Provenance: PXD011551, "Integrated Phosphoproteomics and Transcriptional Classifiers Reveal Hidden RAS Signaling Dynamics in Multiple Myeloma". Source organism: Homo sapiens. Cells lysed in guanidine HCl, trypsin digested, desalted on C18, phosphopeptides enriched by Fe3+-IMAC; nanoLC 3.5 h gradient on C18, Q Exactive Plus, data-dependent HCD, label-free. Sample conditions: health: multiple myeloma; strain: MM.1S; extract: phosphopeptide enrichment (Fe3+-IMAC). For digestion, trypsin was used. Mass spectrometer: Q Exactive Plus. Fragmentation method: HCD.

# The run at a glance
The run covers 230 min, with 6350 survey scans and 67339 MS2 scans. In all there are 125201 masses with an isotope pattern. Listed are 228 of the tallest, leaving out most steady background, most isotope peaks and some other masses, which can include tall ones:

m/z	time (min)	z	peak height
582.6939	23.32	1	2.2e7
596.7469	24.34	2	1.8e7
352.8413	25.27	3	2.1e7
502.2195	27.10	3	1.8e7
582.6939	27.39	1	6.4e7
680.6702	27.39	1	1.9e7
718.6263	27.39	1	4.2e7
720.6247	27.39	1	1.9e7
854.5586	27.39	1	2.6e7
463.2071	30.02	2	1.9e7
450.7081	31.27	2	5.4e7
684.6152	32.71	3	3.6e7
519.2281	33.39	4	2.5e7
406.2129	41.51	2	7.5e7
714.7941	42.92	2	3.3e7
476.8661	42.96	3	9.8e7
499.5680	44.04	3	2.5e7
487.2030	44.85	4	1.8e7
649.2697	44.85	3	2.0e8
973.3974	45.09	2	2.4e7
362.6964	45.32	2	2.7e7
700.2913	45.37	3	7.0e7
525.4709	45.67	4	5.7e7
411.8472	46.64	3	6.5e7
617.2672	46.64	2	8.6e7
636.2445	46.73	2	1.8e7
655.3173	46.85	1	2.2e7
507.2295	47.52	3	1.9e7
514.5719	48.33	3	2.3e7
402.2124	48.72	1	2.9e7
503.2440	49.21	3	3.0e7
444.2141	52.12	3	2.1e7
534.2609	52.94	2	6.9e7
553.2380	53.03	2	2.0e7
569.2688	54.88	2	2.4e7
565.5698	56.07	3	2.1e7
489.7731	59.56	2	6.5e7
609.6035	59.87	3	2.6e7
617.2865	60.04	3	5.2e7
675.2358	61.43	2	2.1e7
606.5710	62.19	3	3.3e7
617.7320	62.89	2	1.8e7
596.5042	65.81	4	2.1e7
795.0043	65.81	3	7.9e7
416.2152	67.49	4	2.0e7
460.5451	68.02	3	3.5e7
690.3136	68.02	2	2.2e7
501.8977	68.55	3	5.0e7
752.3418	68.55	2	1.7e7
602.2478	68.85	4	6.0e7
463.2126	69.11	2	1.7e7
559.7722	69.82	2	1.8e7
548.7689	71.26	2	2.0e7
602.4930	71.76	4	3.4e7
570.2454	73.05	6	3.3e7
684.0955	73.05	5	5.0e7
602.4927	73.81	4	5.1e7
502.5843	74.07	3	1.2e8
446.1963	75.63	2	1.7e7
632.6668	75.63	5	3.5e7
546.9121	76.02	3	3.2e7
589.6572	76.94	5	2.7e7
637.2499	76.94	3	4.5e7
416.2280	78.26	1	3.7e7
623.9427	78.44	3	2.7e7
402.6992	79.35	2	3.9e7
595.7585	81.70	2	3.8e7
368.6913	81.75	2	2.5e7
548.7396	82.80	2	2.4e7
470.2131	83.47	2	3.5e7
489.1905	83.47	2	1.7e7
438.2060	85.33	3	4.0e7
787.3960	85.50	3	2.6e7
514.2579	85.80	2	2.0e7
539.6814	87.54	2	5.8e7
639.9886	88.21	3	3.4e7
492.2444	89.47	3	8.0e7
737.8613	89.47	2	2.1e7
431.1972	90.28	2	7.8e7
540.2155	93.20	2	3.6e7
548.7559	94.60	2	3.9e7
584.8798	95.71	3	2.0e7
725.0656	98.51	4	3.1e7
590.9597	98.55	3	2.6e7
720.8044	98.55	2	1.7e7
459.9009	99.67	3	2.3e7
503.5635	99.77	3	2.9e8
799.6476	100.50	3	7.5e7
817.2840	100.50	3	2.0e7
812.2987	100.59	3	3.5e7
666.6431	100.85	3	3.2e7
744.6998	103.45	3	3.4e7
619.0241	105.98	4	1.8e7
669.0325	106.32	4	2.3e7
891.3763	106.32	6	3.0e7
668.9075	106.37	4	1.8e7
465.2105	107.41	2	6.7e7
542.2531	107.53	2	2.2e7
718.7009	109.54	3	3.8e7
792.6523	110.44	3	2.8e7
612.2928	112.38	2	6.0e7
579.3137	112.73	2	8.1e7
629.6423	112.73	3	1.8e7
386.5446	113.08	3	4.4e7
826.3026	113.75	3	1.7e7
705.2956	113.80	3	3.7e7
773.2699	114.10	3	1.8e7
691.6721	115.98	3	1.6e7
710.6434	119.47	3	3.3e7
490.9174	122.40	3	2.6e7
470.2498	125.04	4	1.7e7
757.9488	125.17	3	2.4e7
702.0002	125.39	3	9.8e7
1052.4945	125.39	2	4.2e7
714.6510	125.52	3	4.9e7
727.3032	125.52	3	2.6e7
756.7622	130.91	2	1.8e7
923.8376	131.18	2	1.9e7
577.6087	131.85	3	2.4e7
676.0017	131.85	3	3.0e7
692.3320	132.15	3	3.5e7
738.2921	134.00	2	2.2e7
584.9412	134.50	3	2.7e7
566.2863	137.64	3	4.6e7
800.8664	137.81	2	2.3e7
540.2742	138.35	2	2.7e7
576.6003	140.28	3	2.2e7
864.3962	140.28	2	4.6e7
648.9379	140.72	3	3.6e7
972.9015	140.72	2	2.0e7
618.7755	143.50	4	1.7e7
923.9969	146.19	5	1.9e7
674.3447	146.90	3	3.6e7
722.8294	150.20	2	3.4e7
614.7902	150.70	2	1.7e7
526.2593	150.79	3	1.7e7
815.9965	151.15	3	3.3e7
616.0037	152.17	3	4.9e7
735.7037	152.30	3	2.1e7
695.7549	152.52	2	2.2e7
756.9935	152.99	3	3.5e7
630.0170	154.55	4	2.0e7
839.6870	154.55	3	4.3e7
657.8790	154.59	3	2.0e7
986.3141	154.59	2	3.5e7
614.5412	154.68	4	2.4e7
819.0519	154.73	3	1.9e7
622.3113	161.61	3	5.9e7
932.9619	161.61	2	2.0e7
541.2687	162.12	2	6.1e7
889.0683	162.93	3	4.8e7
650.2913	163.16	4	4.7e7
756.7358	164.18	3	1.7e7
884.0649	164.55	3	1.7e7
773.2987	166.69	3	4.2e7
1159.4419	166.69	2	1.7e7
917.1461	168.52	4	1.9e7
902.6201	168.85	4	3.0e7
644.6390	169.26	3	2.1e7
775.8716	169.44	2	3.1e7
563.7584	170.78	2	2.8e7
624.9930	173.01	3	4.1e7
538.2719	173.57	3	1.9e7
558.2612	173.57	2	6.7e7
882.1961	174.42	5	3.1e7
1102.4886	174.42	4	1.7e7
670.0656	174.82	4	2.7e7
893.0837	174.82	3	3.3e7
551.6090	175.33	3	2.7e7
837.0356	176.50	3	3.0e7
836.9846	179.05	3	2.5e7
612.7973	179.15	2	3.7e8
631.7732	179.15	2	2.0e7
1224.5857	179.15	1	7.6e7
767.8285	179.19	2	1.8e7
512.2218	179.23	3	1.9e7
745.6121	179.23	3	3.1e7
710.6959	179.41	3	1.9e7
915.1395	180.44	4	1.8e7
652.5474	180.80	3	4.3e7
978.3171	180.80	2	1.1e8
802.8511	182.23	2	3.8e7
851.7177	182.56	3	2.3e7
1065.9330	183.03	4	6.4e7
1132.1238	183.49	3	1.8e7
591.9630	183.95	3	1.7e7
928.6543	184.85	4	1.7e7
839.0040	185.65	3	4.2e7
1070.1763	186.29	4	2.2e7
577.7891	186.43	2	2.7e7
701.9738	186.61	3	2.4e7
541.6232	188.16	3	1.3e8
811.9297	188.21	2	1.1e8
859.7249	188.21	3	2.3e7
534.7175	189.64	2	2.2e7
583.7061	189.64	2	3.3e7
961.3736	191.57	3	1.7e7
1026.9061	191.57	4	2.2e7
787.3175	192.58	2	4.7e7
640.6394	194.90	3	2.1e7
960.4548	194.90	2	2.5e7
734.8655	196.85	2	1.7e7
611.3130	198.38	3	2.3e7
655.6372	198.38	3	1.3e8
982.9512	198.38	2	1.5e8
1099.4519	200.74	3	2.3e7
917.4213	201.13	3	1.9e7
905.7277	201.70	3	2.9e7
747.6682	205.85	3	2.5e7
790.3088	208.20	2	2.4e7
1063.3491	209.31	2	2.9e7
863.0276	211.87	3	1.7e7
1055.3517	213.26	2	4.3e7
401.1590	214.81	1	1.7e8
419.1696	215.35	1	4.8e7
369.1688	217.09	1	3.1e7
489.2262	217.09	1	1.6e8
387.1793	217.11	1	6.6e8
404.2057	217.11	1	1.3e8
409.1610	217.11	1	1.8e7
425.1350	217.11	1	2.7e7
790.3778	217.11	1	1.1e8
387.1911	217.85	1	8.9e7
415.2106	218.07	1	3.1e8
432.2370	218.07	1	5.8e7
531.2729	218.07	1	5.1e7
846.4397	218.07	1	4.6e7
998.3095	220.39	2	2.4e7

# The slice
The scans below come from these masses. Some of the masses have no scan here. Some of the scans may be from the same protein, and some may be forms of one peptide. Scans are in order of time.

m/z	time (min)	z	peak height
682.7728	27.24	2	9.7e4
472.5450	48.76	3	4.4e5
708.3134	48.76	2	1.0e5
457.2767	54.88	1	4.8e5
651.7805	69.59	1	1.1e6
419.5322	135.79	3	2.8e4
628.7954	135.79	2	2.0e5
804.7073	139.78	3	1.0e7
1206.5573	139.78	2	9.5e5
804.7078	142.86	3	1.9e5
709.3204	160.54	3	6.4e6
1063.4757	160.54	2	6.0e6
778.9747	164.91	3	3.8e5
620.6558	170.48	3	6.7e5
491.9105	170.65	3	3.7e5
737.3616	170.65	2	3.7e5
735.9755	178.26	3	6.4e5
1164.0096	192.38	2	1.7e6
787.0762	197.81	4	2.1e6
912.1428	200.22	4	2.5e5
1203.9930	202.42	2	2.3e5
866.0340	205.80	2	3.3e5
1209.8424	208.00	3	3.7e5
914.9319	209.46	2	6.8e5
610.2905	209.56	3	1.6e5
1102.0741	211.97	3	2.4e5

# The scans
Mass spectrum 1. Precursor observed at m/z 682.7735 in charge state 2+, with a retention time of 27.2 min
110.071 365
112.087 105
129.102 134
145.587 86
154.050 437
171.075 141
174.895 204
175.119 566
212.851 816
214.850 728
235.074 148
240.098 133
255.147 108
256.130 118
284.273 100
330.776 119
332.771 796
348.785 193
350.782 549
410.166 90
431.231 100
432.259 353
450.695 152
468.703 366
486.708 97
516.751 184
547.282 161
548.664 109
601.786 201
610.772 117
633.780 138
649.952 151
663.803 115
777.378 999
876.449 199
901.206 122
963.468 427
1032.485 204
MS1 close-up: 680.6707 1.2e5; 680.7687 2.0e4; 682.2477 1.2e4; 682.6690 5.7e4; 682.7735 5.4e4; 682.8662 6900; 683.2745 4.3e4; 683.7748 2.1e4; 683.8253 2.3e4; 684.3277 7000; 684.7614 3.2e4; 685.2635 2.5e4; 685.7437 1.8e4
Peptide call: SM(+15.99)S(+79.97)SVTEDKER 95%
Protein: Krev interaction trapped protein 1 (KRIT1, O00522)
Fragment assignments:
110.071 365 ?
112.087 105 imm(R-NH3)
129.102 134 ?
145.587 86 ?
154.050 437 ?
171.075 141 b2-CH4SO
174.895 204 ?
175.119 566 y1
212.851 816 ?
214.850 728 ?
235.074 148 b2
240.098 133 ?
255.147 108 ?
256.130 118 ?
284.273 100 ?
330.776 119 ?
332.771 796 ?
348.785 193 ?
350.782 549 ?
410.166 90 ?
431.231 100 ?
432.259 353 y3
450.695 152 ?
468.703 366 ?
486.708 97 ?
516.751 184 y9-H3PO4²⁺
547.282 161 y4
548.664 109 ?
601.786 201 ?
610.772 117 ?
633.780 138 prec-H3PO4²⁺
649.952 151 ?
663.803 115 ?
777.378 999 y6
876.449 199 y7
901.206 122 ?
963.468 427 y8
1032.485 204 y9-H3PO4

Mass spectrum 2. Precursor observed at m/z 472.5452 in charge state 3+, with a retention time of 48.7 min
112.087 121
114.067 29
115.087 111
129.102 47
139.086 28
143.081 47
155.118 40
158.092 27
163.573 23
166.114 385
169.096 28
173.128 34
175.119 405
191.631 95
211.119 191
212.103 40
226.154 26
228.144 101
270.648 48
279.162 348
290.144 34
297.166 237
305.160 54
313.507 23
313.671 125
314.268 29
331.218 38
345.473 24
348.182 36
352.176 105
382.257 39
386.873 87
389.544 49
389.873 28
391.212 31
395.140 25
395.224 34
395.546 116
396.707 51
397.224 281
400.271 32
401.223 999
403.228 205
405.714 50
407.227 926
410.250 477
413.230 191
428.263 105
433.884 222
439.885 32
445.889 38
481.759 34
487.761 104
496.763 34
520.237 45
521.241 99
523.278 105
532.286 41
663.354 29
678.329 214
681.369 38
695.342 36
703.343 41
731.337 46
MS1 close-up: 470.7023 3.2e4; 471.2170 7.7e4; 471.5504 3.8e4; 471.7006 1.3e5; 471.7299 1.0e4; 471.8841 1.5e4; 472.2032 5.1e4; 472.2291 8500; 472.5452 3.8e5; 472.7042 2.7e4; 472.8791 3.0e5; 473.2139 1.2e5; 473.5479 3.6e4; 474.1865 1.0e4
Peptide call: ARS(+79.97)LPSS(+79.97)PERR 95%
Protein: Protein phosphatase 1 regulatory subunit 3D (PPP1R3D, O95685)
Fragment assignments:
112.087 121 imm(R-NH3)
114.067 29 ?
115.087 111 ?
129.102 47 ?
139.086 28 ?
143.081 47 ?
155.118 40 ?
158.092 27 y1-NH3
163.573 23 ?
166.114 385 y2²⁺
169.096 28 ?
173.128 34 ?
175.119 405 y1
191.631 95 ?
211.119 191 b2-NH3
212.103 40 ?
226.154 26 ?
228.144 101 b2
270.648 48 y4-NH3²⁺
279.162 348 y4²⁺
290.144 34 ?
297.166 237 b3-H3PO4
305.160 54 ?
313.507 23 ?
313.671 125 y5-H3PO4²⁺
314.268 29 ?
331.218 38 y2
345.473 24 ?
348.182 36 ?
352.176 105 ?
382.257 39 ?
386.873 87 ?
389.544 49 ?
389.873 28 ?
391.212 31 ?
395.140 25 b3
395.224 34 ?
395.546 116 ?
396.707 51 ?
397.224 281 ?
400.271 32 ?
401.223 999 ?
403.228 205 ?
405.714 50 y7-H3PO4²⁺
407.227 926 ?
410.250 477 b4-H3PO4
413.230 191 ?
428.263 105 ?
433.884 222 ?
439.885 32 prec-H3PO4³⁺
445.889 38 ?
481.759 34 ?
487.761 104 ?
496.763 34 ?
520.237 45 ?
521.241 99 ?
523.278 105 ?
532.286 41 ?
663.354 29 ?
678.329 214 ?
681.369 38 ?
695.342 36 ?
703.343 41 ?
731.337 46 ?

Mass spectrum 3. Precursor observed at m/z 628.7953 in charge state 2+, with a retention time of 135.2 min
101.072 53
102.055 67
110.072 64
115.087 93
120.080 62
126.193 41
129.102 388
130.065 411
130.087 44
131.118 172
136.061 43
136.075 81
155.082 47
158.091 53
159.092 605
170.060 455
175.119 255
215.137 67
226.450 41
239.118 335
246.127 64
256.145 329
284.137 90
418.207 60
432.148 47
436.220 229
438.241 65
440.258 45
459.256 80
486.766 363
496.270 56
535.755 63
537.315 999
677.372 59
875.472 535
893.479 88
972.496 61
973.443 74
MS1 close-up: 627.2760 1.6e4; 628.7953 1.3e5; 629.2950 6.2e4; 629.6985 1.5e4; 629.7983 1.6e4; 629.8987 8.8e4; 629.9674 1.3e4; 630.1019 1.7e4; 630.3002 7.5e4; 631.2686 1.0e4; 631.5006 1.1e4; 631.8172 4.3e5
Peptide call: WPPTAS(+79.97)PPPAR 95%
Protein: Microtubule organization protein AKNA (AKNA, Q7Z591)
Fragment assignments:
101.072 53 ?
102.055 67 ?
110.072 64 ?
115.087 93 ?
120.080 62 ?
126.193 41 ?
129.102 388 ?
130.065 411 ?
130.087 44 ?
131.118 172 ?
136.061 43 ?
136.075 81 ?
155.082 47 ?
158.091 53 y1-NH3
159.092 605 imm(W)
170.060 455 ?
175.119 255 y1
215.137 67 ?
226.450 41 ?
239.118 335 ?
246.127 64 ?
256.145 329 a2
284.137 90 b2
418.207 60 ?
432.148 47 ?
436.220 229 ?
438.241 65 y9-H3PO4²⁺
440.258 45 y4
459.256 80 ?
486.766 363 y10-H3PO4²⁺
496.270 56 ?
535.755 63 y10²⁺
537.315 999 y5
677.372 59 y7-H3PO4
875.472 535 y9-H3PO4
893.479 88 ?
972.496 61 ?
973.443 74 y9

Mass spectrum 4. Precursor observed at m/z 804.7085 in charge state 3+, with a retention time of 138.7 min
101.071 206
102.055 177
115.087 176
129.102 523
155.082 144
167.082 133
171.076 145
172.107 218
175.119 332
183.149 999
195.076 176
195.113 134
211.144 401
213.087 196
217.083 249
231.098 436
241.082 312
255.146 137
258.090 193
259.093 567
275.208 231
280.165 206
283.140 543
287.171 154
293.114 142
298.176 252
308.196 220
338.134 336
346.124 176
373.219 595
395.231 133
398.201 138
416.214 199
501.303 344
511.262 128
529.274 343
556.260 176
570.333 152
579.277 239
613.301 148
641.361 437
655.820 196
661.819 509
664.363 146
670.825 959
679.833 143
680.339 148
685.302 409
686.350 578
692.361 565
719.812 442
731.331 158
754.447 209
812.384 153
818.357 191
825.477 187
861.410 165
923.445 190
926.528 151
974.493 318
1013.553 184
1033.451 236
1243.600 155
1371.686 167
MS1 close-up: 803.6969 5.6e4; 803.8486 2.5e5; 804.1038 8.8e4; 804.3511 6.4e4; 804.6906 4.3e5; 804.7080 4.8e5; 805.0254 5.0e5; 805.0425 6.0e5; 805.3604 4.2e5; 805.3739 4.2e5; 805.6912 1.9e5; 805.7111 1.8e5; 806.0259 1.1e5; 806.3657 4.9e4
Peptide call: TGKEYIPGQPPLSQSSDSS(+79.97)PTR 70%; or TGKEYIPGQPPLSQSSDS(+79.97)SPTR 25%
Protein: Bifunctional glutamate/proline--tRNA ligase (EPRS1, P07814)
Fragment assignments, assuming the first:
101.071 206 imm(Q)
102.055 177 imm(E)
115.087 176 ?
129.102 523 ?
155.082 144 ?
167.082 133 ?
171.076 145 ?
172.107 218 ?
175.119 332 y1
183.149 999 ?
195.076 176 ?
195.113 134 ?
211.144 401 ?
213.087 196 ?
217.083 249 ?
231.098 436 ?
241.082 312 ?
255.146 137 ?
258.090 193 ?
259.093 567 ?
275.208 231 ?
280.165 206 internal PLS-H2O
283.140 543 internal PGQ
287.171 154 b3
293.114 142 ?
298.176 252 internal PLS
308.196 220 internal PPL
338.134 336 ?
346.124 176 ?
373.219 595 y3
395.231 133 internal PPLS
398.201 138 b4-H2O
416.214 199 b4
501.303 344 ?
511.262 128 ?
529.274 343 y5-H3PO4
556.260 176 ?
570.333 152 ?
579.277 239 b5
613.301 148 ?
641.361 437 ?
655.820 196 ?
661.819 509 ?
664.363 146 a6
670.825 959 y13-H3PO4²⁺
679.833 143 ?
680.339 148 ?
685.302 409 ?
686.350 578 ?
692.361 565 b6
719.812 442 y13²⁺
731.331 158 y7-H3PO4
754.447 209 ?
812.384 153 ?
818.357 191 y8-H3PO4
825.477 187 ?
861.410 165 ?
923.445 190 ?
926.528 151 ?
974.493 318 b9
1013.553 184 ?
1033.451 236 y10-H3PO4
1243.600 155 y12-H3PO4
1371.686 167 ?

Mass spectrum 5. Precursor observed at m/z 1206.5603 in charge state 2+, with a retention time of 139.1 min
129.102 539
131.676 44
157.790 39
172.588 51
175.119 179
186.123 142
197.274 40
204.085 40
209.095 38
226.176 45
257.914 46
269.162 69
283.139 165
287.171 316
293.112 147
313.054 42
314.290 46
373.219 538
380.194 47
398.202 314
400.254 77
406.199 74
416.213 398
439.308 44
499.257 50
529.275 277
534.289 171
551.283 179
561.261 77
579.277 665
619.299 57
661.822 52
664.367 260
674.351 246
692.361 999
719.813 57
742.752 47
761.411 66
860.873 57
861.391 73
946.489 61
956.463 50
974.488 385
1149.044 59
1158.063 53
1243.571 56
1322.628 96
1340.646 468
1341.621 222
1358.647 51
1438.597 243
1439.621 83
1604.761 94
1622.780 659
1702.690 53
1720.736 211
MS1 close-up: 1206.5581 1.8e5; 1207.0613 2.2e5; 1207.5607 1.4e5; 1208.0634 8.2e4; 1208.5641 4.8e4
Peptide call: TGKEYIPGQPPLSQSSDSS(+79.97)PTR 75%; or TGKEYIPGQPPLSQSSDS(+79.97)SPTR 10%; or other 15%
Protein: Bifunctional glutamate/proline--tRNA ligase (EPRS1, P07814)
Fragment assignments, assuming the first:
129.102 539 ?
131.676 44 ?
157.790 39 ?
172.588 51 ?
175.119 179 y1
186.123 142 internal GK
197.274 40 ?
204.085 40 ?
209.095 38 ?
226.176 45 ?
257.914 46 ?
269.162 69 b3-H2O
283.139 165 internal PGQ
287.171 316 b3
293.112 147 internal EY
313.054 42 ?
314.290 46 ?
373.219 538 y3
380.194 47 internal PGQP
398.202 314 b4-H2O
400.254 77 ?
406.199 74 internal EYI
416.213 398 b4
439.308 44 ?
499.257 50 ?
529.275 277 y5-H3PO4
534.289 171 internal KEYI
551.283 179 a5
561.261 77 b5-H2O
579.277 665 b5
619.299 57 ?
661.822 52 ?
664.367 260 a6
674.351 246 b6-H2O
692.361 999 b6
719.813 57 y13²⁺
742.752 47 ?
761.411 66 ?
860.873 57 y16²⁺
861.391 73 ?
946.489 61 ?
956.463 50 ?
974.488 385 b9
1149.044 59 ?
1158.063 53 ?
1243.571 56 ?
1322.628 96 ?
1340.646 468 y13-H3PO4
1341.621 222 ?
1358.647 51 ?
1438.597 243 ?
1439.621 83 ?
1604.761 94 ?
1622.780 659 y16-H3PO4
1702.690 53 ?
1720.736 211 y16

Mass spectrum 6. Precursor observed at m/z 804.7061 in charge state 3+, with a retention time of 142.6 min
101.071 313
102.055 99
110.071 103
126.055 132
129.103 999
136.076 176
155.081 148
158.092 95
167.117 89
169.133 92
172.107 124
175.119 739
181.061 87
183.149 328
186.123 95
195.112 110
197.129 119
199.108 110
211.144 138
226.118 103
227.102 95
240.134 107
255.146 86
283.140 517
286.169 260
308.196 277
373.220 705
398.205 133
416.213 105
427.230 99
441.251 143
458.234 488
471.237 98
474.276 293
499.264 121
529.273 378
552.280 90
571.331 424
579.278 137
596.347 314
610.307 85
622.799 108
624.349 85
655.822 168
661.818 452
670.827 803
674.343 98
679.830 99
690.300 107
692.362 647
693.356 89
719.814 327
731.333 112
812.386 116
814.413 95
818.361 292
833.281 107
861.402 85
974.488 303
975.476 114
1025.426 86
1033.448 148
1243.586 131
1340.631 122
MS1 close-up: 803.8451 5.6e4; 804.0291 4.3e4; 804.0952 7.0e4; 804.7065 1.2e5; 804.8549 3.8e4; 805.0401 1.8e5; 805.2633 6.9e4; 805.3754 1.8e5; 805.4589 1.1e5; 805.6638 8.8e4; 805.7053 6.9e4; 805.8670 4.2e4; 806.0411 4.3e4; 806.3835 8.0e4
Peptide call: TGKEYIPGQPPLSQSSDSS(+79.97)PTR 80%; or TGKEYIPGQPPLSQSSDS(+79.97)SPTR 15%
Protein: Bifunctional glutamate/proline--tRNA ligase (EPRS1, P07814)
Fragment assignments, assuming the first:
101.071 313 imm(Q)
102.055 99 imm(E)
110.071 103 ?
126.055 132 ?
129.103 999 ?
136.076 176 imm(Y)
155.081 148 ?
158.092 95 y1-NH3
167.117 89 ?
169.133 92 ?
172.107 124 ?
175.119 739 y1
181.061 87 ?
183.149 328 ?
186.123 95 ?
195.112 110 ?
197.129 119 ?
199.108 110 ?
211.144 138 ?
226.118 103 ?
227.102 95 ?
240.134 107 ?
255.146 86 ?
283.140 517 internal PGQ
286.169 260 ?
308.196 277 internal PPL
373.220 705 y3
398.205 133 b4-H2O
416.213 105 b4
427.230 99 ?
441.251 143 ?
458.234 488 ?
471.237 98 ?
474.276 293 ?
499.264 121 ?
529.273 378 y5-H3PO4
552.280 90 ?
571.331 424 ?
579.278 137 b5
596.347 314 ?
610.307 85 ?
622.799 108 ?
624.349 85 ?
655.822 168 ?
661.818 452 ?
670.827 803 y13-H3PO4²⁺
674.343 98 ?
679.830 99 ?
690.300 107 ?
692.362 647 b6
693.356 89 ?
719.814 327 y13²⁺
731.333 112 y7-H3PO4
812.386 116 ?
814.413 95 ?
818.361 292 y8-H3PO4
833.281 107 ?
861.402 85 ?
974.488 303 b9
975.476 114 ?
1025.426 86 ?
1033.448 148 y10-H3PO4
1243.586 131 y12-H3PO4
1340.631 122 ?

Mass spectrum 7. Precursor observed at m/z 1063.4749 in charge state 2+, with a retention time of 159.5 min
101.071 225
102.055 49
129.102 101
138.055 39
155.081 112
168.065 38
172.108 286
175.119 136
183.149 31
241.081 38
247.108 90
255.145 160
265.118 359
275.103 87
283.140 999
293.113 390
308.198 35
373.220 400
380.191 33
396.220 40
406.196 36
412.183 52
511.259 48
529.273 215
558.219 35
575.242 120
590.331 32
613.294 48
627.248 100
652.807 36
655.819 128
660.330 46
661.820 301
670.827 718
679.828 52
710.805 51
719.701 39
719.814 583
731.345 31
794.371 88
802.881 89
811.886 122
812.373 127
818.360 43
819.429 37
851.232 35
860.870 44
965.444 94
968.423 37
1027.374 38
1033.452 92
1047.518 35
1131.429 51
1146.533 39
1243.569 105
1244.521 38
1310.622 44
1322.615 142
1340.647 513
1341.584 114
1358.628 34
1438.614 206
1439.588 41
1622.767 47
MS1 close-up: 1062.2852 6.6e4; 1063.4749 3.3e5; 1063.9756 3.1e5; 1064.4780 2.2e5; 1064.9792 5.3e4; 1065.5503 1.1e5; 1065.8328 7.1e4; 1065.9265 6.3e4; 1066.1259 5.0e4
Peptide call: EYIPGQPPLSQSSDSS(+79.97)PTR 90%; or EYIPGQPPLSQSSDS(+79.97)SPTR 10%
Protein: Bifunctional glutamate/proline--tRNA ligase (EPRS1, P07814)
Fragment assignments, assuming the first:
101.071 225 imm(Q)
102.055 49 a1
129.102 101 ?
138.055 39 ?
155.081 112 internal PG
168.065 38 ?
172.108 286 ?
175.119 136 y1
183.149 31 ?
241.081 38 ?
247.108 90 ?
255.145 160 ?
265.118 359 a2
275.103 87 b2-H2O
283.140 999 internal PGQ
293.113 390 b2
308.198 35 internal PPL
373.220 400 y3
380.191 33 internal PGQP
396.220 40 internal IPGQ
406.196 36 b3
412.183 52 ?
511.259 48 ?
529.273 215 y5-H3PO4
558.219 35 ?
575.242 120 ?
590.331 32 internal PGQPPL
613.294 48 ?
627.248 100 y5
652.807 36 ?
655.819 128 ?
660.330 46 ?
661.820 301 ?
670.827 718 y13-H3PO4²⁺
679.828 52 ?
710.805 51 y13-H2O²⁺
719.701 39 ?
719.814 583 y13²⁺
731.345 31 ?
794.371 88 ?
802.881 89 ?
811.886 122 y16-H3PO4²⁺
812.373 127 ?
818.360 43 y8-H3PO4
819.429 37 ?
851.232 35 ?
860.870 44 y16²⁺
965.444 94 ?
968.423 37 ?
1027.374 38 y9-NH3
1033.452 92 y10-H3PO4
1047.518 35 ?
1131.429 51 y10
1146.533 39 y11-H3PO4
1243.569 105 ?
1244.521 38 y11
1310.622 44 ?
1322.615 142 ?
1340.647 513 y13-H3PO4
1341.584 114 ?
1358.628 34 ?
1438.614 206 y13
1439.588 41 ?
1622.767 47 y16-H3PO4

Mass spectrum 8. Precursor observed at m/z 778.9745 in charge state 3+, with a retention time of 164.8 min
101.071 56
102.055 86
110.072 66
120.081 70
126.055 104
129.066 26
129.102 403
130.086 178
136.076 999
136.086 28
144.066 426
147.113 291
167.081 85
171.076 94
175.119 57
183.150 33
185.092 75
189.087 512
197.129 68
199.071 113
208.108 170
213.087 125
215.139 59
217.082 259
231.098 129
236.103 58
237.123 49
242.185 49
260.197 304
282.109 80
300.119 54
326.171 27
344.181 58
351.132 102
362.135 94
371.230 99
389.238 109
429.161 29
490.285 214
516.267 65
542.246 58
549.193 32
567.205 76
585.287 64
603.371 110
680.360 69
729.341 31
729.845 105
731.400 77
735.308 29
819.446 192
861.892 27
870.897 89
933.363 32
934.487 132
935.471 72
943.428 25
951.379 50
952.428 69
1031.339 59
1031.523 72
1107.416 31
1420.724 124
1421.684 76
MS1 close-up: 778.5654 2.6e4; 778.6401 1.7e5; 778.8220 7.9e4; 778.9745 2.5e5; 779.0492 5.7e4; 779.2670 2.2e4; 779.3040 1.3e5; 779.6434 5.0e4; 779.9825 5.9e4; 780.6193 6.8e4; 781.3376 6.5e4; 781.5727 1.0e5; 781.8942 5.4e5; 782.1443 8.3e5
Peptide call: DTYS(+79.97)DRSGSSS(+79.97)PDSEITELK isolated at M+1 25%; or DTYSDRS(+79.97)GSSS(+79.97)PDSEITELK isolated at M+1 20%; or DTYSDRSGS(+79.97)SS(+79.97)PDSEITELK isolated at M+1 15%; or DTYS(+79.97)DRSGSS(+79.97)SPDSEITELK isolated at M+1 10%; or other 30%
Protein: CTP synthase 1 (CTPS1, P17812), if the peptide is right
Fragment assignments, assuming the first:
101.071 56 ?
102.055 86 imm(E)
110.072 66 ?
120.081 70 ?
126.055 104 ?
129.066 26 ?
129.102 403 y1-H2O
130.086 178 y1-NH3
136.076 999 imm(Y)
136.086 28 ?
144.066 426 ?
147.113 291 y1
167.081 85 ?
171.076 94 ?
175.119 57 ?
183.150 33 ?
185.092 75 internal PD-CO
189.087 512 a2
197.129 68 internal IT-H2O
199.071 113 b2-H2O
208.108 170 ?
213.087 125 internal PD
215.139 59 internal IT
217.082 259 b2
231.098 129 internal TE
236.103 58 ?
237.123 49 ?
242.185 49 y2-H2O
260.197 304 y2
282.109 80 internal PDS-H2O
300.119 54 internal PDS
326.171 27 internal EIT-H2O
344.181 58 internal EIT
351.132 102 ?
362.135 94 b3-H2O
371.230 99 y3-H2O
389.238 109 y3
429.161 29 internal PDSE
490.285 214 y4
516.267 65 y9²⁺
542.246 58 internal PDSEI
549.193 32 ?
567.205 76 ?
585.287 64 ?
603.371 110 y5
680.360 69 ?
729.341 31 ?
729.845 105 ?
731.400 77 ?
735.308 29 ?
819.446 192 y7
861.892 27 ?
870.897 89 ?
933.363 32 ?
934.487 132 ?
935.471 72 ?
943.428 25 ?
951.379 50 b9-H3PO4
952.428 69 ?
1031.339 59 b9-H2O
1031.523 72 y9
1107.416 31 ?
1420.724 124 ?
1421.684 76 ?

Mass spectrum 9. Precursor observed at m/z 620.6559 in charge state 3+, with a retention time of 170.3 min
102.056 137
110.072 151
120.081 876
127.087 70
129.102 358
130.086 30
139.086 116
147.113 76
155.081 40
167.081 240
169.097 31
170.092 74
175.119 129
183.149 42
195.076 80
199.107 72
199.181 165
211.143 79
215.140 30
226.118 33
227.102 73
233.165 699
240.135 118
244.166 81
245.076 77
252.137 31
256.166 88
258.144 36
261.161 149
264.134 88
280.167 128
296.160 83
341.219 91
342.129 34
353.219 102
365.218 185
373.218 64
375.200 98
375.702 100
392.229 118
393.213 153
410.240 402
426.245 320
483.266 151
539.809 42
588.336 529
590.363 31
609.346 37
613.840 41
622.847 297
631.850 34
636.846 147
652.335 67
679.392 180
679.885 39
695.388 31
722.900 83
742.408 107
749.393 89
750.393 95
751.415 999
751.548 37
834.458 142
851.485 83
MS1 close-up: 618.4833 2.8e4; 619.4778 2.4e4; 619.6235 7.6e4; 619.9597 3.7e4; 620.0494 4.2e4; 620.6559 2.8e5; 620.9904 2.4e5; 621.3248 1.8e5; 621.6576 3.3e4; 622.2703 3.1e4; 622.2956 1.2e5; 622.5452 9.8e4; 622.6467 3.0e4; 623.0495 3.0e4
Peptide call: FIGSIS(+79.97)PLNPQPRPTR 98%
Protein: Microtubule organization protein AKNA (AKNA, Q7Z591)
Fragment assignments:
102.056 137 ?
110.072 151 ?
120.081 876 imm(F)
127.087 70 ?
129.102 358 ?
130.086 30 ?
139.086 116 ?
147.113 76 ?
155.081 40 ?
167.081 240 ?
169.097 31 ?
170.092 74 ?
175.119 129 y1
183.149 42 internal PL-CO
195.076 80 ?
199.107 72 internal PT
199.181 165 ?
211.143 79 internal PL
215.140 30 ?
226.118 33 internal PQ
227.102 73 ?
233.165 699 a2
240.135 118 internal IGS-H2O
244.166 81 ?
245.076 77 ?
252.137 31 ?
256.166 88 ?
258.144 36 internal IGS
261.161 149 b2
264.134 88 ?
280.167 128 ?
296.160 83 ?
341.219 91 ?
342.129 34 ?
353.219 102 ?
365.218 185 ?
373.218 64 y3
375.200 98 ?
375.702 100 ?
392.229 118 ?
393.213 153 ?
410.240 402 ?
426.245 320 y7²⁺
483.266 151 y8²⁺
539.809 42 y9²⁺
588.336 529 y10²⁺
590.363 31 ?
609.346 37 y5-NH3
613.840 41 ?
622.847 297 y11-H3PO4²⁺
631.850 34 ?
636.846 147 ?
652.335 67 ?
679.392 180 y12-H3PO4²⁺
679.885 39 ?
695.388 31 b13-H3PO4²⁺
722.900 83 y13-H3PO4²⁺
742.408 107 ?
749.393 89 ?
750.393 95 ?
751.415 999 y14-H3PO4²⁺
751.548 37 ?
834.458 142 y7-NH3
851.485 83 y7

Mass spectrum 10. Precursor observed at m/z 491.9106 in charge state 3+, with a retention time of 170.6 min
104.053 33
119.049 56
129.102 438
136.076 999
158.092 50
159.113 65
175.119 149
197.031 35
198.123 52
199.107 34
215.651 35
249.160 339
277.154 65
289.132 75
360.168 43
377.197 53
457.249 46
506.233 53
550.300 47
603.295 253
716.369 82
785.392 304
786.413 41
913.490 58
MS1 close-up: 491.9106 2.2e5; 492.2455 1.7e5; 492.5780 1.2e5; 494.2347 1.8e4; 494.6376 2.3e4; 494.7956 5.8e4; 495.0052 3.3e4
Peptide call: YLSVKS(+79.97)LPEAMR 99%
Protein: Microtubule organization protein AKNA (AKNA, Q7Z591)
Fragment assignments:
104.053 33 imm(M)
119.049 56 ?
129.102 438 ?
136.076 999 imm(Y)
158.092 50 y1-NH3
159.113 65 ?
175.119 149 y1
197.031 35 ?
198.123 52 ?
199.107 34 ?
215.651 35 ?
249.160 339 a2
277.154 65 b2
289.132 75 y2-NH3
360.168 43 y3-NH3
377.197 53 y3
457.249 46 y8-H3PO4²⁺
506.233 53 y4
550.300 47 y10-H3PO4²⁺
603.295 253 y5
716.369 82 y6
785.392 304 y7-H3PO4
786.413 41 ?
913.490 58 y8-H3PO4

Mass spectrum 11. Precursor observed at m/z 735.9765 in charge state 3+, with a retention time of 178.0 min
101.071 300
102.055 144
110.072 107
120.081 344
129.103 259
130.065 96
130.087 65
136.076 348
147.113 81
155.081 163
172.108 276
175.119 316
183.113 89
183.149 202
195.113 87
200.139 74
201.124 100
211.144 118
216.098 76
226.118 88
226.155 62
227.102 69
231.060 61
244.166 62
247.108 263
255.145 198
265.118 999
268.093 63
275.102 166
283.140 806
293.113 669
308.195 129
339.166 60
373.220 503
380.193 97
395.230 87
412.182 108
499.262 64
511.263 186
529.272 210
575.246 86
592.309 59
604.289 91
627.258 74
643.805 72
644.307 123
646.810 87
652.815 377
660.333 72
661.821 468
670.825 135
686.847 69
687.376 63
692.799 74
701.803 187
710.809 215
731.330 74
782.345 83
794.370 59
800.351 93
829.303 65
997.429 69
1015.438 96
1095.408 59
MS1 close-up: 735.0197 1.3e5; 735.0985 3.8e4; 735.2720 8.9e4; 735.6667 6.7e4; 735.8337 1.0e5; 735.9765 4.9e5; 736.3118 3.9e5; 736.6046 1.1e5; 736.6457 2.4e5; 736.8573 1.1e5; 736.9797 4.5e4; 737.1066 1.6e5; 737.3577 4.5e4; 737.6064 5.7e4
Peptide call: EYIPGQPPLSQS(+79.97)SDSS(+79.97)PTR 40%; or EYIPGQPPLS(+79.97)QSSDSS(+79.97)PTR 25%; or EYIPGQPPLSQS(+79.97)SDS(+79.97)SPTR 15%; or EYIPGQPPLS(+79.97)QSSDS(+79.97)SPTR 10%
Protein: Bifunctional glutamate/proline--tRNA ligase (EPRS1, P07814)
Fragment assignments, assuming the first:
101.071 300 imm(Q)
102.055 144 a1
110.072 107 ?
120.081 344 ?
129.103 259 ?
130.065 96 ?
130.087 65 ?
136.076 348 imm(Y)
147.113 81 ?
155.081 163 ?
172.108 276 ?
175.119 316 y1
183.113 89 ?
183.149 202 ?
195.113 87 ?
200.139 74 ?
201.124 100 ?
211.144 118 ?
216.098 76 ?
226.118 88 ?
226.155 62 ?
227.102 69 ?
231.060 61 ?
244.166 62 ?
247.108 263 ?
255.145 198 ?
265.118 999 a2
268.093 63 ?
275.102 166 b2-H2O
283.140 806 internal PGQ
293.113 669 b2
308.195 129 internal PPL
339.166 60 ?
373.220 503 y3
380.193 97 internal PGQP
395.230 87 internal PPLS
412.182 108 ?
499.262 64 ?
511.263 186 ?
529.272 210 y5-H3PO4
575.246 86 ?
592.309 59 ?
604.289 91 ?
627.258 74 ?
643.805 72 ?
644.307 123 y6-H3PO4
646.810 87 ?
652.815 377 ?
660.333 72 ?
661.821 468 ?
670.825 135 ?
686.847 69 ?
687.376 63 ?
692.799 74 ?
701.803 187 ?
710.809 215 y13-H3PO4²⁺
731.330 74 y7-H3PO4
782.345 83 ?
794.370 59 ?
800.351 93 ?
829.303 65 y7
997.429 69 ?
1015.438 96 ?
1095.408 59 ?

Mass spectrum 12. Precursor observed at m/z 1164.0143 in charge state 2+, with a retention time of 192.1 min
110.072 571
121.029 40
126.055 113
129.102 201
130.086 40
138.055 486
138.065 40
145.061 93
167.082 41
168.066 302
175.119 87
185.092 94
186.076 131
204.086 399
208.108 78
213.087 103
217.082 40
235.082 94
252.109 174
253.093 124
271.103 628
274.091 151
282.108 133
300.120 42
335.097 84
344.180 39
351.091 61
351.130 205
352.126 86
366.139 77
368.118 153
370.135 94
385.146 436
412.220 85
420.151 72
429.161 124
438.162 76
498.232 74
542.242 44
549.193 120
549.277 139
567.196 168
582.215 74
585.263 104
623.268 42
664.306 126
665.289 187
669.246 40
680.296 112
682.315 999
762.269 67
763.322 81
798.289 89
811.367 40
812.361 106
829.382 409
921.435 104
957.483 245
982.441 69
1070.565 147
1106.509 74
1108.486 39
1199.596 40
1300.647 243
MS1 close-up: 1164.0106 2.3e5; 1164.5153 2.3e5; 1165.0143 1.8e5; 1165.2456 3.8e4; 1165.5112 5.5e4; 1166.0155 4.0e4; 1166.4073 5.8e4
Peptide call: SGSS(+79.97)SPDSEITELKFPSINHD 25%; or SGSSS(+79.97)PDSEITELKFPSINHD 25%; or SGS(+79.97)SSPDSEITELKFPSINHD 15%; or S(+79.97)GSSSPDSEITELKFPSINHD 15%; or other 20%
Protein: CTP synthase 1 (CTPS1, P17812)
Fragment assignments, assuming the first:
110.072 571 imm(H)
121.029 40 ?
126.055 113 ?
129.102 201 ?
130.086 40 ?
138.055 486 ?
138.065 40 ?
145.061 93 b2
167.082 41 internal SP-H2O
168.066 302 ?
175.119 87 ?
185.092 94 internal SP
186.076 131 ?
204.086 399 ?
208.108 78 ?
213.087 103 internal PD
217.082 40 internal SE
235.082 94 ?
252.109 174 internal NH
253.093 124 y2-H2O
271.103 628 y2
274.091 151 ?
282.108 133 internal SPD-H2O
300.120 42 internal SPD
335.097 84 ?
344.180 39 internal EIT
351.091 61 ?
351.130 205 ?
352.126 86 ?
366.139 77 ?
368.118 153 y3-NH3
370.135 94 ?
385.146 436 y3
412.220 85 internal PSIN
420.151 72 ?
429.161 124 internal PDSE
438.162 76 ?
498.232 74 y4
542.242 44 internal PDSEI
549.193 120 ?
549.277 139 internal PSINH
567.196 168 ?
582.215 74 ?
585.263 104 y5
623.268 42 ?
664.306 126 y6-H2O
665.289 187 y6-NH3
669.246 40 ?
680.296 112 ?
682.315 999 y6
762.269 67 ?
763.322 81 ?
798.289 89 ?
811.367 40 y7-H2O
812.361 106 y7-NH3
829.382 409 y7
921.435 104 y16²⁺
957.483 245 y8
982.441 69 ?
1070.565 147 y9
1106.509 74 ?
1108.486 39 ?
1199.596 40 y10
1300.647 243 y11

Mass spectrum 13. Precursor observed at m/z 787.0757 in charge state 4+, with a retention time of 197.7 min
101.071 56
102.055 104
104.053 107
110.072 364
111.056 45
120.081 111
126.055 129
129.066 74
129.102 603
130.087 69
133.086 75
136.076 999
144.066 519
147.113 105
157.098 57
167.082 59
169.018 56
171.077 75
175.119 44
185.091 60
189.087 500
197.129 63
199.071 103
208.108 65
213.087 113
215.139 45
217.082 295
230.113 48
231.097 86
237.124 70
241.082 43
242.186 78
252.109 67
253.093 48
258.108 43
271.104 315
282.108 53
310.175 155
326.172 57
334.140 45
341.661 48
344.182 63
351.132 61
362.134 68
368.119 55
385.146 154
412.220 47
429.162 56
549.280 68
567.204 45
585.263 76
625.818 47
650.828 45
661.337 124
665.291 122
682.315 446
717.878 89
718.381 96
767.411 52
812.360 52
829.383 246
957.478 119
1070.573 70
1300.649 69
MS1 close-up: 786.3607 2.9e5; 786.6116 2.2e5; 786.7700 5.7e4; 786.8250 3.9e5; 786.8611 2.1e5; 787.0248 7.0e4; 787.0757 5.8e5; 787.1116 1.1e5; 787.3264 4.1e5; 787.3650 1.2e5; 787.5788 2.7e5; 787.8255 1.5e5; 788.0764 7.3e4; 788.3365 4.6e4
Peptide call: DTYSDRSGSS(+79.97)S(+79.97)PDSEITELKFPSINHD isolated at M+1 15%; or DTYSDRSGS(+79.97)SS(+79.97)PDSEITELKFPSINHD isolated at M+1 15%; or DTYSDRS(+79.97)GSSS(+79.97)PDSEITELKFPSINHD isolated at M+1 15%; or DTYSDRSGSSS(+79.97)PDS(+79.97)EITELKFPSINHD isolated at M+1 10%; or other 45%
Protein: CTP synthase 1 (CTPS1, P17812), if the peptide is right
Fragment assignments, assuming the first:
101.071 56 ?
102.055 104 imm(E)
104.053 107 ?
110.072 364 imm(H)
111.056 45 ?
120.081 111 imm(F)
126.055 129 ?
129.066 74 ?
129.102 603 ?
130.087 69 ?
133.086 75 ?
136.076 999 imm(Y)
144.066 519 ?
147.113 105 ?
157.098 57 internal PS-CO
167.082 59 internal PS-H2O
169.018 56 ?
171.077 75 ?
175.119 44 ?
185.091 60 internal PS
189.087 500 a2
197.129 63 internal IT-H2O
199.071 103 b2-H2O
208.108 65 ?
213.087 113 internal PD
215.139 45 internal IT
217.082 295 b2
230.113 48 ?
231.097 86 internal TE
237.124 70 ?
241.082 43 ?
242.186 78 internal LK
252.109 67 internal NH
253.093 48 y2-H2O
258.108 43 ?
271.104 315 y2
282.108 53 ?
310.175 155 ?
326.172 57 internal EIT-H2O
334.140 45 ?
341.661 48 y6²⁺
344.182 63 internal EIT
351.132 61 ?
362.134 68 b3-H2O
368.119 55 y3-NH3
385.146 154 y3
412.220 47 internal PSIN
429.162 56 internal PDSE
549.280 68 internal PSINH
567.204 45 ?
585.263 76 y5
625.818 47 ?
650.828 45 y11²⁺
661.337 124 ?
665.291 122 y6-NH3
682.315 446 y6
717.878 89 ?
718.381 96 ?
767.411 52 ?
812.360 52 y7-NH3
829.383 246 y7
957.478 119 y8
1070.573 70 ?
1300.649 69 y11

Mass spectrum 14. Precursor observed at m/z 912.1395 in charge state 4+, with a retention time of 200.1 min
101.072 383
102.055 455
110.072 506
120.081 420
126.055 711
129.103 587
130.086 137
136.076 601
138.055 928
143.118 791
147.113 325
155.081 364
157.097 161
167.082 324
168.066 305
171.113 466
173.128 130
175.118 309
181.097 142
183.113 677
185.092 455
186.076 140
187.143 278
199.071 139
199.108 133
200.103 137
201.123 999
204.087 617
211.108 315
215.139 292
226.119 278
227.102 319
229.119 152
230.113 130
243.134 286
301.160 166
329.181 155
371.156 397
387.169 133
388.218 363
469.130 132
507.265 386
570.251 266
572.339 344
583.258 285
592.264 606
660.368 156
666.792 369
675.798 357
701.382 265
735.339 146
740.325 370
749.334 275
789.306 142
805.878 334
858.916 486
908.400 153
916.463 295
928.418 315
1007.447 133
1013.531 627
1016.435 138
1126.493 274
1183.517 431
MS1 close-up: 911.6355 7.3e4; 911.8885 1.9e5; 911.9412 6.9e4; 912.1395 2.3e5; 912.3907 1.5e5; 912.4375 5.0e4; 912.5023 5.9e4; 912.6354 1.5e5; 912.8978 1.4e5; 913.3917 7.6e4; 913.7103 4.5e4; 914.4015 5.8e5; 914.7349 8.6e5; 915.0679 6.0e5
Peptide call: none found

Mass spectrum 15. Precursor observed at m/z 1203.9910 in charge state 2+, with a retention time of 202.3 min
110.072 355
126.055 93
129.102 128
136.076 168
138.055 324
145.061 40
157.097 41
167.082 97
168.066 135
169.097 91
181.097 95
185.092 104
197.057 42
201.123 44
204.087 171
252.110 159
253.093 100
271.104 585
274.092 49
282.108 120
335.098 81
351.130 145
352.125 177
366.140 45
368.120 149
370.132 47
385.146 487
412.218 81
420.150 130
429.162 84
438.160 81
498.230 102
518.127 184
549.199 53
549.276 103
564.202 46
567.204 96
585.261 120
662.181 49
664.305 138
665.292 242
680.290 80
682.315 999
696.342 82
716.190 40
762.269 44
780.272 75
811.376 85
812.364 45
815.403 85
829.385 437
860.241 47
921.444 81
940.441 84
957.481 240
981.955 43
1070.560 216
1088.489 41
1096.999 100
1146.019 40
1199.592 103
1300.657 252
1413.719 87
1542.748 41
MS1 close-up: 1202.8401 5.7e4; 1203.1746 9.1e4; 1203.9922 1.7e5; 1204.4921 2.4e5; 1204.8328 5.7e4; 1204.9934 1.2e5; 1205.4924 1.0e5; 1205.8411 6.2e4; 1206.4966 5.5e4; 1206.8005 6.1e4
Peptide call: SGSS(+79.97)S(+79.97)PDSEITELKFPSINHD 50%; or SGS(+79.97)SS(+79.97)PDSEITELKFPSINHD 20%; or SGS(+79.97)S(+79.97)SPDSEITELKFPSINHD 10%; or S(+79.97)GSSS(+79.97)PDSEITELKFPSINHD 10%
Protein: CTP synthase 1 (CTPS1, P17812)
Fragment assignments, assuming the first:
110.072 355 imm(H)
126.055 93 ?
129.102 128 ?
136.076 168 ?
138.055 324 ?
145.061 40 b2
157.097 41 internal PS-CO
167.082 97 internal PS-H2O
168.066 135 ?
169.097 91 ?
181.097 95 ?
185.092 104 internal PS
197.057 42 ?
201.123 44 internal SI
204.087 171 ?
252.110 159 internal NH
253.093 100 y2-H2O
271.104 585 y2
274.092 49 ?
282.108 120 ?
335.098 81 ?
351.130 145 ?
352.125 177 ?
366.140 45 ?
368.120 149 y3-NH3
370.132 47 ?
385.146 487 y3
412.218 81 internal PSIN
420.150 130 ?
429.162 84 internal PDSE
438.160 81 ?
498.230 102 y4
518.127 184 ?
549.199 53 ?
549.276 103 internal PSINH
564.202 46 ?
567.204 96 ?
585.261 120 y5
662.181 49 ?
664.305 138 y6-H2O
665.292 242 y6-NH3
680.290 80 ?
682.315 999 y6
696.342 82 ?
716.190 40 ?
762.269 44 ?
780.272 75 ?
811.376 85 y7-H2O
812.364 45 y7-NH3
815.403 85 y14²⁺
829.385 437 y7
860.241 47 ?
921.444 81 y16²⁺
940.441 84 y8-NH3
957.481 240 y8
981.955 43 ?
1070.560 216 y9
1088.489 41 b20-H3PO4²⁺
1096.999 100 ?
1146.019 40 ?
1199.592 103 y10
1300.657 252 y11
1413.719 87 y12
1542.748 41 ?

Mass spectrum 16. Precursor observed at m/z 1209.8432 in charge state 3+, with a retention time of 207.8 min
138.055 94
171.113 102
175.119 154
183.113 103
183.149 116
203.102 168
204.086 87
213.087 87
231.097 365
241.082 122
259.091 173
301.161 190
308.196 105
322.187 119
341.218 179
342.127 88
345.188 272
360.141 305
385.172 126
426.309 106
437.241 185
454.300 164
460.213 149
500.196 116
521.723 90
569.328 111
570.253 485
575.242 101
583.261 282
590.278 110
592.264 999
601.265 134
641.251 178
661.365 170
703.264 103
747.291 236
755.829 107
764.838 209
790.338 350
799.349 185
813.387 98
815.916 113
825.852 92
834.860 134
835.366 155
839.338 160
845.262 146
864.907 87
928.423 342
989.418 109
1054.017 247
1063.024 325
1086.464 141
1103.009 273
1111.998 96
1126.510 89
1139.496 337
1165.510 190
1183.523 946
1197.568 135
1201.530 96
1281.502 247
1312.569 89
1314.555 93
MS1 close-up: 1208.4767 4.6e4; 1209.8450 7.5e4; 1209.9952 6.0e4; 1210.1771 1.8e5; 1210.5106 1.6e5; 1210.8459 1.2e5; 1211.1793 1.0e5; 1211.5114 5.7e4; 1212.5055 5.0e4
Peptide call: LGLGIDEDDPTADDTSAAVTEEMPPLEGDDDTS(+79.97)R 60%; or LGLGIDEDDPTADDTSAAVTEEMPPLEGDDDT(+79.97)SR 35%
Protein: Heat shock protein HSP 90-alpha (HSP90AA1, P07900)
Fragment assignments, assuming the first:
138.055 94 ?
171.113 102 b2
175.119 154 y1
183.113 103 ?
183.149 116 ?
203.102 168 internal TE-CO
204.086 87 ?
213.087 87 internal DP
231.097 365 internal TE
241.082 122 internal EE-H2O
259.091 173 internal EE
301.161 190 ?
308.196 105 internal PPL
322.187 119 ?
341.218 179 b4
342.127 88 internal TEE-H2O
345.188 272 y3-H3PO4
360.141 305 internal TEE
385.172 126 internal DPTA
426.309 106 a5
437.241 185 internal PPLE
454.300 164 b5
460.213 149 y4-H3PO4
500.196 116 internal PTADD
521.723 90 ?
569.328 111 b6
570.253 485 ?
575.242 101 y5-H3PO4
583.261 282 ?
590.278 110 ?
592.264 999 y11-H3PO4²⁺
601.265 134 ?
641.251 178 y11²⁺
661.365 170 ?
703.264 103 ?
747.291 236 y7-H3PO4
755.829 107 ?
764.838 209 ?
790.338 350 ?
799.349 185 ?
813.387 98 b8
815.916 113 ?
825.852 92 ?
834.860 134 ?
835.366 155 ?
839.338 160 ?
845.262 146 y7
864.907 87 ?
928.423 342 b9
989.418 109 y9-H3PO4
1054.017 247 ?
1063.024 325 ?
1086.464 141 y10-H3PO4
1103.009 273 ?
1111.998 96 ?
1126.510 89 b11
1139.496 337 ?
1165.510 190 ?
1183.523 946 y11-H3PO4
1197.568 135 b12
1201.530 96 ?
1281.502 247 y11
1312.569 89 b13
1314.555 93 y12-H3PO4

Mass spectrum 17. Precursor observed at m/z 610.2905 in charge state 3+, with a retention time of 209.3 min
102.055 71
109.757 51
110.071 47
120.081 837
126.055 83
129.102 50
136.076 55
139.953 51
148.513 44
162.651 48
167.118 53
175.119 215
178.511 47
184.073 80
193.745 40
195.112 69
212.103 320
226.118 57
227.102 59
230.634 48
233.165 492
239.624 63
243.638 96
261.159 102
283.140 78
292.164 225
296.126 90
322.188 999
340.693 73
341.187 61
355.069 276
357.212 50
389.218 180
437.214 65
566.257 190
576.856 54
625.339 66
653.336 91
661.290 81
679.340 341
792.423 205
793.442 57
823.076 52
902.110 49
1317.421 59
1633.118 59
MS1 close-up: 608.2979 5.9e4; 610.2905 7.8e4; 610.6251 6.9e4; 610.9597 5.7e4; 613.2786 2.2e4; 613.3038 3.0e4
Peptide call: LFPNATS(+79.97)PELLEDFR 85%; or LFPNAT(+79.97)SPELLEDFR 15%
Protein: Microtubule organization protein AKNA (AKNA, Q7Z591)
Fragment assignments, assuming the first:
102.055 71 imm(E)
109.757 51 ?
110.071 47 ?
120.081 837 imm(F)
126.055 83 ?
129.102 50 ?
136.076 55 ?
139.953 51 ?
148.513 44 ?
162.651 48 ?
167.118 53 ?
175.119 215 y1
178.511 47 ?
184.073 80 ?
193.745 40 ?
195.112 69 ?
212.103 320 internal PN
226.118 57 ?
227.102 59 internal PE
230.634 48 ?
233.165 492 a2
239.624 63 ?
243.638 96 ?
261.159 102 b2
283.140 78 internal PNA
292.164 225 ?
296.126 90 ?
322.188 999 y2
340.693 73 ?
341.187 61 ?
355.069 276 ?
357.212 50 ?
389.218 180 ?
437.214 65 y3
566.257 190 y4
576.856 54 ?
625.339 66 ?
653.336 91 ?
661.290 81 ?
679.340 341 y5
792.423 205 y6
793.442 57 ?
823.076 52 ?
902.110 49 ?
1317.421 59 ?
1633.118 59 ?

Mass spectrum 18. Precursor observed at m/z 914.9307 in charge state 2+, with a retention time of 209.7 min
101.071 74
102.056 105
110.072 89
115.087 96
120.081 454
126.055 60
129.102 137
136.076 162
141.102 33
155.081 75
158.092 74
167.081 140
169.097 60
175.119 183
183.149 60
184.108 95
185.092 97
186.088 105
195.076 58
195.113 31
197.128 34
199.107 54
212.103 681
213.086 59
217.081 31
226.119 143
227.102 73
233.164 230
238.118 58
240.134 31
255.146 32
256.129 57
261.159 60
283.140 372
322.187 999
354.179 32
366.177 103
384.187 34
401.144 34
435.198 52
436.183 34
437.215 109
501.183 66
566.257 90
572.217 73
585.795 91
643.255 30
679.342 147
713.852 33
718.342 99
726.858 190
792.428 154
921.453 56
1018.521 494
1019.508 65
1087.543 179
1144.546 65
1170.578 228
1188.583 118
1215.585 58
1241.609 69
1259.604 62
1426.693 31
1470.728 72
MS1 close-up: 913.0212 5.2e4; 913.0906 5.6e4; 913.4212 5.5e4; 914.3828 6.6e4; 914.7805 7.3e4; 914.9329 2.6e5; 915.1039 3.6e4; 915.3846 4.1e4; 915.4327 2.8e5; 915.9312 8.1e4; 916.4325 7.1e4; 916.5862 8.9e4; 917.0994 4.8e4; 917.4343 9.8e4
Same neutral mass as scan 17, in a different charge state and at about the same time. The peaks in common include that scan's b2, y1, y2, y3, y4, y5 and y6.
Peptide call: LFPNATS(+79.97)PELLEDFR 95%
Protein: Microtubule organization protein AKNA (AKNA, Q7Z591)
Fragment assignments:
101.071 74 ?
102.056 105 imm(E)
110.072 89 ?
115.087 96 ?
120.081 454 imm(F)
126.055 60 ?
129.102 137 ?
136.076 162 ?
141.102 33 ?
155.081 75 ?
158.092 74 y1-NH3
167.081 140 ?
169.097 60 ?
175.119 183 y1
183.149 60 ?
184.108 95 internal PN-CO
185.092 97 ?
186.088 105 internal NA
195.076 58 ?
195.113 31 ?
197.128 34 ?
199.107 54 internal PE-CO
212.103 681 internal PN
213.086 59 ?
217.081 31 ?
226.119 143 ?
227.102 73 internal PE
233.164 230 a2
238.118 58 ?
240.134 31 ?
255.146 32 ?
256.129 57 ?
261.159 60 b2
283.140 372 internal PNA
322.187 999 y2
354.179 32 ?
366.177 103 ?
384.187 34 internal PNAT
401.144 34 ?
435.198 52 ?
436.183 34 ?
437.215 109 y3
501.183 66 ?
566.257 90 y4
572.217 73 ?
585.795 91 ?
643.255 30 ?
679.342 147 y5
713.852 33 ?
718.342 99 ?
726.858 190 ?
792.428 154 y6
921.453 56 ?
1018.521 494 y8
1019.508 65 ?
1087.543 179 y9-H3PO4
1144.546 65 ?
1170.578 228 ?
1188.583 118 y10-H3PO4
1215.585 58 ?
1241.609 69 ?
1259.604 62 ?
1426.693 31 ?
1470.728 72 y13-H3PO4

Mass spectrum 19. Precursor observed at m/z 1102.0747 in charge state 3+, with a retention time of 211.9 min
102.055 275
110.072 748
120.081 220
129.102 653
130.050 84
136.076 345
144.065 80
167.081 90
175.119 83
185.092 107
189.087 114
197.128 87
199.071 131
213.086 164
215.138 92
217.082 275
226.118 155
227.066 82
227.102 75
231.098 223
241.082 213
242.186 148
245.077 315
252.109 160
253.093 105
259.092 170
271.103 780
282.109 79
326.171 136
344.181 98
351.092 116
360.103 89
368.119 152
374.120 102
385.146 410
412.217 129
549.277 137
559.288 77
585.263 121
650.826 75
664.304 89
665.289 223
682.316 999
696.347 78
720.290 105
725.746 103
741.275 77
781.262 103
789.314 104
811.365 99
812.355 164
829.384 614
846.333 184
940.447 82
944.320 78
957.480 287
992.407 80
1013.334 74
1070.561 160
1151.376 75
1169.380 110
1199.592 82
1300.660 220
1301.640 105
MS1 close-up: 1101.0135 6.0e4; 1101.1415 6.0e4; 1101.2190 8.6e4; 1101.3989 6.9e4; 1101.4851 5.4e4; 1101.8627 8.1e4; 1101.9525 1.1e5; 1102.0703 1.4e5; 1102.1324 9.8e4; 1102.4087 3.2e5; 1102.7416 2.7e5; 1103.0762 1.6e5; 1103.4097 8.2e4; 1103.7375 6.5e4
Peptide call: DTYS(+79.97)DRSGS(+79.97)S(+79.97)S(+79.97)PDSEITELKFPSINHD 35%; or DTY(+79.97)S(+79.97)DRSGSS(+79.97)S(+79.97)PDSEITELKFPSINHD 5%; or DTY(+79.97)SDRS(+79.97)GSS(+79.97)S(+79.97)PDSEITELKFPSINHD 5%; or DTYSDRS(+79.97)GS(+79.97)S(+79.97)S(+79.97)PDSEITELKFPSINHD 5%; or other 50%
Protein: CTP synthase 1 (CTPS1, P17812), if the peptide is right
Fragment assignments, assuming the first:
102.055 275 imm(E)
110.072 748 imm(H)
120.081 220 imm(F)
129.102 653 ?
130.050 84 ?
136.076 345 imm(Y)
144.065 80 ?
167.081 90 internal PS-H2O
175.119 83 ?
185.092 107 internal PS
189.087 114 a2
197.128 87 internal IT-H2O
199.071 131 b2-H2O
213.086 164 internal PD
215.138 92 internal IT
217.082 275 b2
226.118 155 ?
227.066 82 ?
227.102 75 ?
231.098 223 internal TE
241.082 213 ?
242.186 148 internal LK
245.077 315 ?
252.109 160 internal NH
253.093 105 y2-H2O
259.092 170 ?
271.103 780 y2
282.109 79 ?
326.171 136 internal EIT-H2O
344.181 98 internal EIT
351.092 116 ?
360.103 89 ?
368.119 152 y3-NH3
374.120 102 ?
385.146 410 y3
412.217 129 internal PSIN
549.277 137 internal PSINH
559.288 77 ?
585.263 121 y5
650.826 75 y11²⁺
664.304 89 y6-H2O
665.289 223 y6-NH3
682.316 999 y6
696.347 78 ?
720.290 105 b6-H3PO4
725.746 103 ?
741.275 77 ?
781.262 103 ?
789.314 104 ?
811.365 99 y7-H2O
812.355 164 y7-NH3
829.384 614 y7
846.333 184 ?
940.447 82 y8-NH3
944.320 78 b8-H2O
957.480 287 y8
992.407 80 ?
1013.334 74 ?
1070.561 160 y9
1151.376 75 ?
1169.380 110 ?
1199.592 82 y10
1300.660 220 y11
1301.640 105 ?

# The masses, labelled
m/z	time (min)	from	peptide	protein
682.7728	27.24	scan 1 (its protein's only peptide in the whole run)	SM(+15.99)S(+79.97)SVTEDKER	KRIT1 (rests on one peptide)
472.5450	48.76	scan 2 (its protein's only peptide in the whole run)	ARS(+79.97)LPSS(+79.97)PERR	PPP1R3D (rests on one peptide)
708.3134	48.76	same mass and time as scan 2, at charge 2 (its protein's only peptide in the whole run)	ARS(+79.97)LPSS(+79.97)PERR	PPP1R3D (rests on one peptide)
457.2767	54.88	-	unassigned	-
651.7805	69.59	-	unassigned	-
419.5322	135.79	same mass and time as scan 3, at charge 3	WPPTAS(+79.97)PPPAR	AKNA
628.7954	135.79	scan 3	WPPTAS(+79.97)PPPAR	AKNA
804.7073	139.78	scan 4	TGKEYIPGQPPLSQSSDSS(+79.97)PTR (site uncertain)	EPRS1
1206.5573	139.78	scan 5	TGKEYIPGQPPLSQSSDSS(+79.97)PTR (site uncertain)	EPRS1
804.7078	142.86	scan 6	TGKEYIPGQPPLSQSSDSS(+79.97)PTR (site uncertain)	EPRS1
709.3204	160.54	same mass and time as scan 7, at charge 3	EYIPGQPPLSQSSDSS(+79.97)PTR (site uncertain)	EPRS1
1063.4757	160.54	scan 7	EYIPGQPPLSQSSDSS(+79.97)PTR (site uncertain)	EPRS1
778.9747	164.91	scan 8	DTYS(+79.97)DRSGSSS(+79.97)PDSEITELK isolated at M+1 (only a guess)	CTPS1, if the peptide is right
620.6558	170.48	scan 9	FIGSIS(+79.97)PLNPQPRPTR	AKNA
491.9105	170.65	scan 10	YLSVKS(+79.97)LPEAMR	AKNA
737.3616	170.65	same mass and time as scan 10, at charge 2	YLSVKS(+79.97)LPEAMR	AKNA
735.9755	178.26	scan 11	EYIPGQPPLSQS(+79.97)SDSS(+79.97)PTR (site uncertain)	EPRS1
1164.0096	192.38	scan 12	SGSS(+79.97)SPDSEITELKFPSINHD (site uncertain)	CTPS1
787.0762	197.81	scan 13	DTYSDRSGSS(+79.97)S(+79.97)PDSEITELKFPSINHD isolated at M+1 (only a guess)	CTPS1, if the peptide is right
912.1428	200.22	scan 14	unassigned	-
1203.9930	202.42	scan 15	SGSS(+79.97)S(+79.97)PDSEITELKFPSINHD (site uncertain)	CTPS1
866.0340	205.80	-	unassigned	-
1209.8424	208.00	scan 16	LGLGIDEDDPTADDTSAAVTEEMPPLEGDDDTS(+79.97)R (site uncertain)	HSP90AA1
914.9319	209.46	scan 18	LFPNATS(+79.97)PELLEDFR	AKNA
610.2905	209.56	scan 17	LFPNATS(+79.97)PELLEDFR (site uncertain)	AKNA
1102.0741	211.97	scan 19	DTYS(+79.97)DRSGS(+79.97)S(+79.97)S(+79.97)PDSEITELKFPSINHD (only a guess)	CTPS1, if the peptide is right

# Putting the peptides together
- Scans 3, 9, 10, 17 and 18: 4 peptides of Microtubule organization protein AKNA (AKNA, Q7Z591). These scans cover residues 46-60, 311-326, 765-776 and 1372-1382 of its 1439 residues.
- Scans 4, 5, 6, 7 and 11: 2 peptides of Bifunctional glutamate/proline--tRNA ligase (EPRS1, P07814). These scans cover residues 868-889 of its 1512 residues.